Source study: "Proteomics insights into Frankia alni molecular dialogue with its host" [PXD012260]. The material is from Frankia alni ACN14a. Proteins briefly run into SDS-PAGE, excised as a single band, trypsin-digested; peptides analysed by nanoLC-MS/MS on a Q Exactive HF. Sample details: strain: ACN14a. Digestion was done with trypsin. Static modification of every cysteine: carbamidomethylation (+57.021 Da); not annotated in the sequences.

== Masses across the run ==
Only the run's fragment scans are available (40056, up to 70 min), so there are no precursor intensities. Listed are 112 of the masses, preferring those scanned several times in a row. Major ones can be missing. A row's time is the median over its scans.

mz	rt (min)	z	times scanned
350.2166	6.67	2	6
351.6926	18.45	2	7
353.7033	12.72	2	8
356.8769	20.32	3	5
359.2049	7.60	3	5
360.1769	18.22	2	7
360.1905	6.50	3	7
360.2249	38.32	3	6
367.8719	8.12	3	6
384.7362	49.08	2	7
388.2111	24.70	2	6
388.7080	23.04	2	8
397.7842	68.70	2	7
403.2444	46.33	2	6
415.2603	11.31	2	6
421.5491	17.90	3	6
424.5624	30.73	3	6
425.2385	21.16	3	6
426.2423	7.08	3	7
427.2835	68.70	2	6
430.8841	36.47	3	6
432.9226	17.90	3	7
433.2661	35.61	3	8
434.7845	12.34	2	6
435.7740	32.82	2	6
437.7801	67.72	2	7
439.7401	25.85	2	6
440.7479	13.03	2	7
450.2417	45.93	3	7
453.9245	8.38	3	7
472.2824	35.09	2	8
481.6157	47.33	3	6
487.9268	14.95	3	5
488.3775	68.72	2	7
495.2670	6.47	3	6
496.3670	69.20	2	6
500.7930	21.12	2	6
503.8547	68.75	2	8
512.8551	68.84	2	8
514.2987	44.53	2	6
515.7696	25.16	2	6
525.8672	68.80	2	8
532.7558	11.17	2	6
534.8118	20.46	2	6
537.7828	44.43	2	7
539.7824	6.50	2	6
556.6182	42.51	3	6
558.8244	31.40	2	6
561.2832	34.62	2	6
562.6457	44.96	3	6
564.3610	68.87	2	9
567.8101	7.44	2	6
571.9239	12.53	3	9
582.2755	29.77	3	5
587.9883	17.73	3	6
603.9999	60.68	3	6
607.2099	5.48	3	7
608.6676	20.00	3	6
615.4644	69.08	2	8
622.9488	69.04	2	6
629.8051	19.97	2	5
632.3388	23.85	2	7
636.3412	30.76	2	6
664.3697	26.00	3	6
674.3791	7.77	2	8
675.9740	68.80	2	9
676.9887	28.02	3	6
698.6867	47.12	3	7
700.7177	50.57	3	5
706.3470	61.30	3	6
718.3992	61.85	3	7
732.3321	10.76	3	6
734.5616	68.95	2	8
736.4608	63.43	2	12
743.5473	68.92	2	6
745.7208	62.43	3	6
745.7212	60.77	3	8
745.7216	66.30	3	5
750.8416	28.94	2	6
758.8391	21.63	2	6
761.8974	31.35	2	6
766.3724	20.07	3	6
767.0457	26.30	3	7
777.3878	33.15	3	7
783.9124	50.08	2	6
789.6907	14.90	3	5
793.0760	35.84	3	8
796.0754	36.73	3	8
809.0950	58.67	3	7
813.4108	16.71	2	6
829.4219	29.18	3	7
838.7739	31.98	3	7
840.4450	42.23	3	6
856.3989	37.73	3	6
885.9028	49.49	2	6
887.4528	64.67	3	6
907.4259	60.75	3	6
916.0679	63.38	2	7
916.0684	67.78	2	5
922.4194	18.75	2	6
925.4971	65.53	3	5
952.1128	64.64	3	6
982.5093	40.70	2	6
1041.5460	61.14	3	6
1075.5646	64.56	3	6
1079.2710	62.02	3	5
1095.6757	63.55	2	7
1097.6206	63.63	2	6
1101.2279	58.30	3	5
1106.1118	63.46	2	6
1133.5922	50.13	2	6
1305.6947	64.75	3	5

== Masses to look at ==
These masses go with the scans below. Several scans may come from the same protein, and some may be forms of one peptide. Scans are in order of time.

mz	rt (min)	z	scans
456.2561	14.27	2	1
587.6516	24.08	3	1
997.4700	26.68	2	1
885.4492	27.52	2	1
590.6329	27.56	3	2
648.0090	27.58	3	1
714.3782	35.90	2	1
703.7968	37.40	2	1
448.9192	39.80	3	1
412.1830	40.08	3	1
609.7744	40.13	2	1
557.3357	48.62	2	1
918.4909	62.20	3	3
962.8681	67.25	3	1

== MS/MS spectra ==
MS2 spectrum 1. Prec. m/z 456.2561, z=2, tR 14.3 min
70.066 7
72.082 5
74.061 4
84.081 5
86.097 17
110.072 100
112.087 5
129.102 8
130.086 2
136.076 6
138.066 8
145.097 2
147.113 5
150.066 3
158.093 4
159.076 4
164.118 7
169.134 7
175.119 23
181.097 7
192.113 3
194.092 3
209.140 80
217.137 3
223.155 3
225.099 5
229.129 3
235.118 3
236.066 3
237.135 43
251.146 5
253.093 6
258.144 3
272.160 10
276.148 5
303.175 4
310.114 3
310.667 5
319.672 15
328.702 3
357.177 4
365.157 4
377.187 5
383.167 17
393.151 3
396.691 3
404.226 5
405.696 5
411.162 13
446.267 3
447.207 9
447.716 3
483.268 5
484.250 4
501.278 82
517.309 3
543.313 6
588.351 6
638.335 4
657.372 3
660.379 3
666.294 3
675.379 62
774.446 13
Annotation:
| m/z | ion |
|---|---|
| 175.12 | y1 +R |
| 517.31 | y5 |
| 588.35 | y6 +A |
| 675.38 | y7 +S |
| 774.45 | y8 +V |
| 237.14 | b2 +HV |
| 158.09 | y1-NH3 |
| 229.13 | y2-NH3 |
| 657.37 | y7-H2O |
| 209.14 | a2 |
| 159.08 | int. SA |
| 258.14 | int. VSA |
| 272.16 | int. ASL |
| 72.08 | immonium V |
| 86.10 | immonium L/I |
| 110.07 | immonium H |
| 112.09 | immonium R-NH3 |
Hits: {"HVSAASLAR": "very high"}

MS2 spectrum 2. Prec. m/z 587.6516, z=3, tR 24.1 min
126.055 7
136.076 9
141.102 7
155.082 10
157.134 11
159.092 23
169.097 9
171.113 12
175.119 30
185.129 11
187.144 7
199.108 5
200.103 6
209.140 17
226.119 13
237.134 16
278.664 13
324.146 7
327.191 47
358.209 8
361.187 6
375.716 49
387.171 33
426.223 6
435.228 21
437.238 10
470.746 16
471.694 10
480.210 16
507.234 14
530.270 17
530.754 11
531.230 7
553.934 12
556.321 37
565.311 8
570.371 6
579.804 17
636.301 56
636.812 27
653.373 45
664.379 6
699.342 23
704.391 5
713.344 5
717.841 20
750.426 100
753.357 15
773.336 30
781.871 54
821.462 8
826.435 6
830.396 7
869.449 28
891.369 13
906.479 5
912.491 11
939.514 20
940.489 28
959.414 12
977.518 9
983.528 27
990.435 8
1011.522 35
Annotation:
| m/z | ion |
|---|---|
| 175.12 | y1 +R |
| 556.32 | y6 |
| 278.66 | y6^2 |
| 653.37 | y7 +P |
| 327.19 | y7^2 |
| 750.43 | y8 +P |
| 375.72 | y8^2 |
| 821.46 | y9 +A |
| 699.34 | b7 |
| 869.45 | b9 +LG |
| 435.23 | b9^2 |
| 940.49 | b10 +A |
| 470.75 | b10^2 |
| 1011.52 | b11 +A |
| 426.22 | b9-H2O^2 |
| 912.49 | a10 |
| 983.53 | a11 |
| 141.10 | int. PA-CO |
| 169.10 | int. PA |
| 171.11 | int. LG |
| 200.10 | int. GAA |
| 226.12 | int. PAG |
Hits: {"TTRPAGDLGAAPPPAAAAR": "high"}

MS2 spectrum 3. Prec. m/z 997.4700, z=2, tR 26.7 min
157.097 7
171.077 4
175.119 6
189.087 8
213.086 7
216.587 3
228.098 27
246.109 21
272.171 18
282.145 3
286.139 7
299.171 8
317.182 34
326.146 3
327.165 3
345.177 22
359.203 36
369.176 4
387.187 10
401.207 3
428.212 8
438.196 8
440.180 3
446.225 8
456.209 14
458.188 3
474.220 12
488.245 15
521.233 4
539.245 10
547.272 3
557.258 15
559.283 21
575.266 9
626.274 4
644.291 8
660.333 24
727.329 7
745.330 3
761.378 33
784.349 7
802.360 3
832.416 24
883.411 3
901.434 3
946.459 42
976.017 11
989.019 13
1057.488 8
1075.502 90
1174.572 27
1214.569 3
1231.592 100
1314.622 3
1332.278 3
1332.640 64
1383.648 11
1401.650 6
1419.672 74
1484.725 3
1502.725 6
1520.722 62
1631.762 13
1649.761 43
Annotation:
| m/z | ion |
|---|---|
| 175.12 | y1 +R |
| 272.17 | y2 +P |
| 359.20 | y3 +S |
| 488.25 | y4 +E |
| 559.28 | y5 +A |
| 660.33 | y6 +T |
| 761.38 | y7 +T |
| 832.42 | y8 +A |
| 946.46 | y9 +N |
| 1075.50 | y10 +E |
| 1174.57 | y11 +V |
| 1231.59 | y12 +G |
| 1332.64 | y13 +T |
| 1419.67 | y14 +S |
| 1520.72 | y15 +T |
| 1649.76 | y16 +E |
| 189.09 | b2 +ST |
| 246.11 | b3 +G |
| 345.18 | b4 +V |
| 474.22 | b5 +E |
| 575.27 | b6 +T |
| 1057.49 | y10-H2O |
| 1214.57 | y12-NH3 |
| 1314.62 | y13-H2O |
| 1401.65 | y14-H2O |
| 1631.76 | y16-H2O |
| 171.08 | b2-H2O |
| 228.10 | b3-H2O |
| 327.17 | b4-H2O |
| 456.21 | b5-H2O |
| 557.26 | b6-H2O |
| 644.29 | b7-H2O |
| 745.33 | b8-H2O |
| 802.36 | b9-H2O |
| 901.43 | b10-H2O |
| 317.18 | a4 |
| 446.23 | a5 |
| 547.27 | a6 |
| 157.10 | int. GV |
| 286.14 | int. GVE |
| 387.19 | int. TGVE |
Hits: {"STGVETSTGVENATTAESPR": "very high"}

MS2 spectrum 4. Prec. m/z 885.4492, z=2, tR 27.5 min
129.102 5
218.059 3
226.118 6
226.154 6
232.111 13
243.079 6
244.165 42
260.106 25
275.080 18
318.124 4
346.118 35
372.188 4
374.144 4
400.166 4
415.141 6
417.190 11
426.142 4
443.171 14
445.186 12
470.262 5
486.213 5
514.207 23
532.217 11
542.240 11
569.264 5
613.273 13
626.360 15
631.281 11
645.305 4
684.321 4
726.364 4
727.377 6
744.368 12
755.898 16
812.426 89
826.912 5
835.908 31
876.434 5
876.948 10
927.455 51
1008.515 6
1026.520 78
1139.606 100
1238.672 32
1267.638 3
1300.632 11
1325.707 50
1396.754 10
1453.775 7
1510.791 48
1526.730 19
Annotation:
| m/z | ion |
|---|---|
| 244.17 | y2 +PK |
| 470.26 | y4 +PE |
| 626.36 | y5 +R |
| 812.43 | y7 +GE |
| 927.46 | y8 +D |
| 1026.52 | y9 +V |
| 1139.61 | y10 +I |
| 1238.67 | y11 +V |
| 1325.71 | y12 +S |
| 1396.75 | y13 +A |
| 1453.78 | y14 +G |
| 727.38 | y14^2 |
| 1510.79 | y15 +G |
| 755.90 | y15^2 |
| 835.91 | y16^2 +C |
| 260.11 | b2 +VC |
| 374.14 | b4 +GG |
| 445.19 | b5 +A |
| 532.22 | b6 +S |
| 631.28 | b7 +V |
| 744.37 | b8 +I |
| 1300.63 | b13 |
| 1526.73 | b15 +PE |
| 129.10 | y1-H2O |
| 226.15 | y2-H2O |
| 1008.52 | y9-H2O |
| 826.91 | y16-H2O^2 |
| 514.21 | b6-H2O |
| 613.27 | b7-H2O |
| 726.36 | b8-H2O |
| 232.11 | a2 |
| 417.19 | a5 |
| 876.43 | parent-H2O^2 |
| 218.06 | int. CG |
| 275.08 | int. CGG |
| 346.12 | int. CGGA |
Hits: {"VCGGASVIVDGERPEPK": "very high"}

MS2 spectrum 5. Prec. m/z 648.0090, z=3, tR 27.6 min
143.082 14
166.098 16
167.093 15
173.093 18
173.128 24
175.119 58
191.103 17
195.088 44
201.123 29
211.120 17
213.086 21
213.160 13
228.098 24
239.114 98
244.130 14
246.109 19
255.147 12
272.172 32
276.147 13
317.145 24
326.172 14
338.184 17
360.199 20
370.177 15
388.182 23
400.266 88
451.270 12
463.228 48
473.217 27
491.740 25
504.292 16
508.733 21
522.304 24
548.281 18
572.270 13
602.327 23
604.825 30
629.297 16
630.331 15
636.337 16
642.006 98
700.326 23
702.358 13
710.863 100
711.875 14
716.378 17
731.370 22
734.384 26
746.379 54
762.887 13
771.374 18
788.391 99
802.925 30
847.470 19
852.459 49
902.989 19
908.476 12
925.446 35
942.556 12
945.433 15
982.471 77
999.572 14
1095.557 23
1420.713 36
Annotation:
| m/z | ion |
|---|---|
| 175.12 | y1 +R |
| 272.17 | y2 +P |
| 400.27 | y3 +K |
| 602.33 | y5 +SD |
| 731.37 | y6 +E |
| 788.39 | y7 +G |
| 925.45 | y8 +H |
| 463.23 | y8^2 |
| 982.47 | y9 +G |
| 491.74 | y9^2 |
| 1095.56 | y10 +L |
| 548.28 | y10^2 |
| 604.83 | y11^2 +L |
| 1420.71 | y13 +PD |
| 710.86 | y13^2 |
| 746.38 | y14^2 +A |
| 802.93 | y15^2 +I |
| 852.46 | y16^2 +V |
| 902.99 | y17^2 +T |
| 239.11 | b2 +HT |
| 338.18 | b3 +V |
| 451.27 | b4 +I |
| 522.30 | b5 +A |
| 734.38 | b7 +PD |
| 847.47 | b8 +L |
| 255.15 | y2-NH3 |
| 504.29 | b5-H2O |
| 716.38 | b7-H2O |
| 999.57 | b10-H2O |
| 211.12 | a2 |
| 642.01 | parent-H2O^3 |
| 167.09 | int. GH-CO |
| 173.13 | int. TV-CO |
| 195.09 | int. GH |
| 201.12 | int. TV |
| 213.09 | int. PD |
| 213.16 | int. VI |
| 244.13 | int. DK |
| 326.17 | int. PDL |
Hits: {"HTVIAPDLLGHGESDKPR": "very high"}

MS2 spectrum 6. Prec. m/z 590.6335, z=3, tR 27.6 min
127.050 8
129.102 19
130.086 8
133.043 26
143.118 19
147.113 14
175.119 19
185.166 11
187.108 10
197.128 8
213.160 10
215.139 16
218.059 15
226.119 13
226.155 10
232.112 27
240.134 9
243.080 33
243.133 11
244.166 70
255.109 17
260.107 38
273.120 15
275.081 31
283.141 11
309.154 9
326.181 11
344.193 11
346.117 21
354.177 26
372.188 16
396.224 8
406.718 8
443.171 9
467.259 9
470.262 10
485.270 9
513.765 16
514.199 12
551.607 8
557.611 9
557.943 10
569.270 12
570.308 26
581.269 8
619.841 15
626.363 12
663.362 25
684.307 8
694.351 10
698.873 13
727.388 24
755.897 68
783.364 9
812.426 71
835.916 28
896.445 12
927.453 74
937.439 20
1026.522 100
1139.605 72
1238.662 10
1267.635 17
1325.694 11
Same neutral mass as scan 4, in a different charge state and at about the same time. Shared peaks include scan 4's y5, y7, y8, y9, y10, y14^2, y15^2 and y16^2.
Annotation:
| m/z | ion |
|---|---|
| 147.11 | y1 +K |
| 244.17 | y2 +P |
| 187.11 | y3^2 +E |
| 470.26 | y4 +P |
| 626.36 | y5 +R |
| 812.43 | y7 +GE |
| 406.72 | y7^2 |
| 927.45 | y8 +D |
| 1026.52 | y9 +V |
| 513.77 | y9^2 |
| 1139.61 | y10 +I |
| 570.31 | y10^2 |
| 619.84 | y11^2 +V |
| 663.36 | y12^2 +S |
| 698.87 | y13^2 +A |
| 727.39 | y14^2 +G |
| 755.90 | y15^2 +G |
| 835.92 | y16^2 +C |
| 557.61 | y16^3 |
| 260.11 | b2 +VC |
| 129.10 | y1-H2O |
| 130.09 | y1-NH3 |
| 226.16 | y2-H2O |
| 232.11 | a2 |
| 185.17 | int. VI-CO |
| 213.16 | int. VI |
| 218.06 | int. CG |
| 273.12 | int. GGAS |
| 275.08 | int. CGG |
| 346.12 | int. CGGA |
| 133.04 | immonium C(cam) |
| 557.94 | y16^3 M+1 |
Hits: {"VCGGASVIVDGERPEPK": "very high"}

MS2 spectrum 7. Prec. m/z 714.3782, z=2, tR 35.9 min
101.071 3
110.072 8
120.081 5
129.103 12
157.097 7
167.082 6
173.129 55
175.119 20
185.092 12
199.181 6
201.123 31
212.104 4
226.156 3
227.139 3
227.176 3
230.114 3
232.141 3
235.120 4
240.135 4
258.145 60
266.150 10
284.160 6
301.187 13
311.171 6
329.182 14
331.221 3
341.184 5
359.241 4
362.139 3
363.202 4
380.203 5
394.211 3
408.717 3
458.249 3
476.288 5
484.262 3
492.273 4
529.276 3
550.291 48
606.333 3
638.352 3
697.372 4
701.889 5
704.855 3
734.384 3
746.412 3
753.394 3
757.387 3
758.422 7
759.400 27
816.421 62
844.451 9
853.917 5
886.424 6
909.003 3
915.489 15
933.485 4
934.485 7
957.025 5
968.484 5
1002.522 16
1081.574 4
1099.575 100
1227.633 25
Annotation:
| m/z | ion |
|---|---|
| 175.12 | y1 +R |
| 363.20 | y3 +TS |
| 759.40 | y7 |
| 380.20 | y7^2 |
| 816.42 | y8 +G |
| 408.72 | y8^2 |
| 915.49 | y9 +V |
| 458.25 | y9^2 |
| 1002.52 | y10 +S |
| 1099.58 | y11 +P |
| 550.29 | y11^2 |
| 1227.63 | y13 +GA |
| 201.12 | b2 +TV |
| 258.15 | b3 +G |
| 329.18 | b4 +A |
| 1081.57 | y11-H2O |
| 240.14 | b3-H2O |
| 311.17 | b4-H2O |
| 173.13 | a2 |
| 301.19 | a4 |
| 129.10 | int. VG-CO |
| 157.10 | int. VG |
| 167.08 | int. PS-H2O |
| 185.09 | int. PS |
| 212.10 | int. GPG |
| 266.15 | int. PSV-H2O |
| 284.16 | int. PSV |
| 341.18 | int. PSVG |
Hits: {"TVGAPSVGPGELTSR": "very high"}

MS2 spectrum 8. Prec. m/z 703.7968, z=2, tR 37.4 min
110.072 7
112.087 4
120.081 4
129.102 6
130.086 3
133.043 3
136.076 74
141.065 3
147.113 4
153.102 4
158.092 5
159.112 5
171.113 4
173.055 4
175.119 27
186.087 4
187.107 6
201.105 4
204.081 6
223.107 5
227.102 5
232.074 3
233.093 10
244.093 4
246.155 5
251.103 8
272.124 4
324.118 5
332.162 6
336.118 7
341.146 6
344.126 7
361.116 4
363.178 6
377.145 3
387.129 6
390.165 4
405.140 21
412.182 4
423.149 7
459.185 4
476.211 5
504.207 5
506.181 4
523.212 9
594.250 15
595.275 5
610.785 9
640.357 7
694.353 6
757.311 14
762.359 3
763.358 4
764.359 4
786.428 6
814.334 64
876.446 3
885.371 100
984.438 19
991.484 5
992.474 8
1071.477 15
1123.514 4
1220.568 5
Annotation:
| m/z | ion |
|---|---|
| 175.12 | y1 +R |
| 363.18 | y3 +GM |
| 523.21 | y4 +C |
| 594.25 | y5 +A |
| 757.31 | y6 +Y |
| 814.33 | y7 +G |
| 885.37 | y8 +A |
| 984.44 | y9 +V |
| 1071.48 | y10 +S |
| 173.06 | b2 +GD |
| 336.12 | b3 +Y |
| 423.15 | b4 +S |
| 158.09 | y1-NH3 |
| 506.18 | y4-NH3 |
| 405.14 | b4-H2O |
| 504.21 | b5-H2O |
| 159.11 | int. SV-CO |
| 171.11 | int. VA |
| 187.11 | int. SV |
| 204.08 | int. AC-CO |
| 223.11 | int. YS-CO |
| 232.07 | int. AC |
| 233.09 | int. YS-H2O |
| 251.10 | int. YS |
| 112.09 | immonium R-NH3 |
| 133.04 | immonium C(cam) |
| 136.08 | immonium Y |
Hits: {"GDYSVAGYACGMR": "very high"}

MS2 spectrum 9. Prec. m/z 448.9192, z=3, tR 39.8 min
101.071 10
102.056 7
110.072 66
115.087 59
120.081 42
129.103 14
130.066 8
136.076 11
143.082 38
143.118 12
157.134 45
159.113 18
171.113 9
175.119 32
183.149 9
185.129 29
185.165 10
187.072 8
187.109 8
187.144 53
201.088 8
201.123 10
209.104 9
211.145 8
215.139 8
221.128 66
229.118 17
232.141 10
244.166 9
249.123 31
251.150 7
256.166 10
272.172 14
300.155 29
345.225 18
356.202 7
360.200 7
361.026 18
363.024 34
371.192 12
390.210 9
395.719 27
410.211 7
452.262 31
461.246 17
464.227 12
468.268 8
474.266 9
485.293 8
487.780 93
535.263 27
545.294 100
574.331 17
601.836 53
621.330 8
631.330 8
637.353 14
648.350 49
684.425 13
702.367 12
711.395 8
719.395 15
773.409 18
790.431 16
Annotation:
| m/z | ion |
|---|---|
| 175.12 | y1 +R |
| 272.17 | y2 +P |
| 485.29 | y4 +GR |
| 719.40 | y6 +AY |
| 360.20 | y6^2 |
| 790.43 | y7 +A |
| 395.72 | y7^2 |
| 452.26 | y8^2 +L |
| 487.78 | y9^2 +A |
| 545.29 | y10^2 +D |
| 601.84 | y11^2 +L |
| 637.35 | y12^2 +A |
| 143.08 | b2 +AA |
| 256.17 | b3 +L |
| 371.19 | b4 +D |
| 468.27 | y4-NH3 |
| 631.33 | y5-NH3 |
| 702.37 | y6-NH3 |
| 773.41 | y7-NH3 |
| 115.09 | a2 |
| 157.13 | int. AL-CO |
| 185.13 | int. AL |
| 187.07 | int. DA |
| 201.12 | int. LD-CO |
| 229.12 | int. LD |
| 300.16 | int. ALD |
| 136.08 | immonium Y |
Hits: {"AALDALAAYGRPR": "very high"}

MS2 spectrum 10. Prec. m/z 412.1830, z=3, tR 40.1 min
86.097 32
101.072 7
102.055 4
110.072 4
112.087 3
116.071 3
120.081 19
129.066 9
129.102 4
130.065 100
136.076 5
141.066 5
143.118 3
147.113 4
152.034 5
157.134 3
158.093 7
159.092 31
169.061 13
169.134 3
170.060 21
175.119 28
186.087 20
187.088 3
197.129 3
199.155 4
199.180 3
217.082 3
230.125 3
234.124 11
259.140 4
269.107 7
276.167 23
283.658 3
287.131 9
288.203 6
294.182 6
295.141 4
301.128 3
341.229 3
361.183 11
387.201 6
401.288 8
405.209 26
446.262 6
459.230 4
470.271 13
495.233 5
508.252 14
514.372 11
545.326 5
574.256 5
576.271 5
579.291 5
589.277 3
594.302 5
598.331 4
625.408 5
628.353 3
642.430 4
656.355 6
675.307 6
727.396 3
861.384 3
Annotation:
| m/z | ion |
|---|---|
| 175.12 | y1 +R |
| 158.09 | y1-NH3 |
| 287.13 | y2-NH3 |
| 86.10 | immonium L/I |
| 102.06 | immonium E |
| 110.07 | immonium H |
| 112.09 | immonium R-NH3 |
| 159.09 | immonium W |
Hits: {"THWDM(ox)LMER": "very low", "THWDMLM(ox)ER": "very low"}

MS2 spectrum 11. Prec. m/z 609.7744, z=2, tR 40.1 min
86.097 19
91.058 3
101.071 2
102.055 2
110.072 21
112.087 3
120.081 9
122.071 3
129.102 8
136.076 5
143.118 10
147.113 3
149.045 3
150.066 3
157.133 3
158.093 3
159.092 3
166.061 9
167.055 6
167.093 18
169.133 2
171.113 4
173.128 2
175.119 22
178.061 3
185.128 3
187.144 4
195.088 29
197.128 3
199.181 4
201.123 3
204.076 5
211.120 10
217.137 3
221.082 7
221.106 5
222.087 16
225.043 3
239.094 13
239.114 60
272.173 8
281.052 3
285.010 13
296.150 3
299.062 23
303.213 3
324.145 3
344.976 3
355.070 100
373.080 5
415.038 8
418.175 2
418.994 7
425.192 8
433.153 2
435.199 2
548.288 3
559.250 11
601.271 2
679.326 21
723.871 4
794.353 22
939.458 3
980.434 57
Annotation:
| m/z | ion |
|---|---|
| 175.12 | y1 +R |
| 435.20 | y3 +ME |
| 548.29 | y4 +L |
| 679.33 | y5 +M |
| 794.35 | y6 +D |
| 980.43 | y7 +W |
| 559.25 | y8^2 +H |
| 239.11 | b2 +TH |
| 425.19 | b3 +W |
| 158.09 | y1-NH3 |
| 418.18 | y3-NH3 |
| 221.11 | b2-H2O |
| 211.12 | a2 |
| 296.15 | int. HW-CO |
| 324.15 | int. HW |
| 433.15 | int. WDM |
| 86.10 | immonium L/I |
| 102.06 | immonium E |
| 110.07 | immonium H |
| 112.09 | immonium R-NH3 |
| 159.09 | immonium W |
Hits: {"THWDMLMER": "very high"}

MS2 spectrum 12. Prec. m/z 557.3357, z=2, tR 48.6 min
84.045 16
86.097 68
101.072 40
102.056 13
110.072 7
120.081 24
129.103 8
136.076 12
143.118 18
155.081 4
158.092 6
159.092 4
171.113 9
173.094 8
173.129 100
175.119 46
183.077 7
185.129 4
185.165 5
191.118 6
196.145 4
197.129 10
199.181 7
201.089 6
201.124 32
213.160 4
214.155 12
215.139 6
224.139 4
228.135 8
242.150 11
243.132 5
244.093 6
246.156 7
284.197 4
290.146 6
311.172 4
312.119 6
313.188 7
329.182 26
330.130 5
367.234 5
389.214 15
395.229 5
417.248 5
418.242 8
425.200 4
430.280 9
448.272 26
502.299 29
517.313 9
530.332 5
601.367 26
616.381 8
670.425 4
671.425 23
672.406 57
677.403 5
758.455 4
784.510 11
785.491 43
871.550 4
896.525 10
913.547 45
Annotation:
| m/z | ion |
|---|---|
| 175.12 | y1 +R |
| 290.15 | y2 +D |
| 389.21 | y3 +V |
| 502.30 | y4 +L |
| 601.37 | y5 +V |
| 672.41 | y6 +A |
| 785.49 | y7 +L |
| 913.55 | y8 +Q |
| 201.12 | b2 +TV |
| 329.18 | b3 +Q |
| 158.09 | y1-NH3 |
| 896.53 | y8-NH3 |
| 448.27 | y8-H2O^2 |
| 311.17 | b3-H2O |
| 173.13 | a2 |
| 143.12 | int. AV-CO |
| 171.11 | int. AV |
| 185.13 | int. LA |
| 185.17 | int. VL-CO |
| 213.16 | int. VL |
| 214.16 | int. QL-CO |
| 228.14 | int. VQ |
| 242.15 | int. QL |
| 284.20 | int. LAV |
| 313.19 | int. QLA |
| 84.05 | immonium Q-NH3 |
| 86.10 | immonium L/I |
| 101.07 | immonium Q |
Hits: {"TVQLAVLVDR": "very high"}

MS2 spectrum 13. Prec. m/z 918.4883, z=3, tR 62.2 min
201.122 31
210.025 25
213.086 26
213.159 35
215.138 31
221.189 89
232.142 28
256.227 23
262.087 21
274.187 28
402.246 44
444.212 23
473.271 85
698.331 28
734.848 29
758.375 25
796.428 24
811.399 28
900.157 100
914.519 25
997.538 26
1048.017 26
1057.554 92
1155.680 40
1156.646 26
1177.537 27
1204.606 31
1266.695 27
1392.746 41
Annotation: -
Hits: none found

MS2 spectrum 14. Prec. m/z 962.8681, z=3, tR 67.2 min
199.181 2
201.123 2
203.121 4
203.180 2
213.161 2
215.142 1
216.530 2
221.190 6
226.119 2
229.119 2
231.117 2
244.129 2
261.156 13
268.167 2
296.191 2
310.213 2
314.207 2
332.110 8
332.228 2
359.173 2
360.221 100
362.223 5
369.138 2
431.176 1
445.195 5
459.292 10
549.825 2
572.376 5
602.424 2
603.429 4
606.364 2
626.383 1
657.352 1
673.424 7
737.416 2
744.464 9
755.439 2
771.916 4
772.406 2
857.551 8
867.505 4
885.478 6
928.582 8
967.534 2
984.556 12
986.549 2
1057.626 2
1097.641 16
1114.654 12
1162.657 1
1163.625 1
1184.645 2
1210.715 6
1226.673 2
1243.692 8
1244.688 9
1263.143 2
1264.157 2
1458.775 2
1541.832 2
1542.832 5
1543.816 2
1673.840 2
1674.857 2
Annotation: -
Hits: no reliable match
Seems to contain ions of: VMQTSKPLVIISEDVEGEALATLVVNK (3+, m/z 961.86): b2 231.12, y2 261.16, b3 359.17, y3 360.22, y4 459.29, y5 572.38, y6 673.42, y7 744.46, b7 772.41, y8 857.55, y9 928.58, b9 984.56, y10 1057.63, b10 1097.64, y11 1114.65, b11 1210.72, y12 1243.69, b14 1541.83

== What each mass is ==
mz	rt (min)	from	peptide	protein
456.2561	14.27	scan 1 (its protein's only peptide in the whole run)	HVSAASLAR	S-adenosyl-L-methionine-dependent methyltransferase (Q0RHY3) (rests on one peptide)
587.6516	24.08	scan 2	TTRPAGDLGAAPPPAAAAR	Hydrolase (Q0RD29)
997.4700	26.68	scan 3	STGVETSTGVENATTAESPR	Hydrolase (Q0RD29)
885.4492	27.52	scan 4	VCGGASVIVDGERPEPK	rbpA
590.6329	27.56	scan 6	VCGGASVIVDGERPEPK	rbpA
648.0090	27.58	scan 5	HTVIAPDLLGHGESDKPR	Hydrolase (Q0RD29)
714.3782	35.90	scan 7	TVGAPSVGPGELTSR	Hydrolase (Q0RD29)
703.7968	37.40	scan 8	GDYSVAGYACGMR	Hydrolase (Q0RD29)
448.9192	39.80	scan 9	AALDALAAYGRPR	pyrR
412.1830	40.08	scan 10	THWDM(ox)LMER (only a guess)	rbpA, if the peptide is right
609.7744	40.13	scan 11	THWDMLMER	rbpA
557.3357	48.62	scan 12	TVQLAVLVDR	pyrR
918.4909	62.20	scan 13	unknown	-
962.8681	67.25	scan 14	unknown	-

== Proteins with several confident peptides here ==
- Scans 2, 3, 5, 7 and 8: 5 peptides of Hydrolase (FRAAL6021, Q0RD29). These scans cover residues 2-16, 60-90, 313-331 and 394-413 of its 450 residues.
- Scans 4, 6 and 11: 2 peptides of RNA polymerase-binding protein RbpA (rbpA, Q0RJ98). These scans cover residues 45-61 and 68-76 of its 103 residues. Scan 10 may belong here too.
- Scans 9 and 12: 2 peptides of PyrR bifunctional protein (pyrR, Q0RF76). These scans cover residues 29-51 of its 111 residues.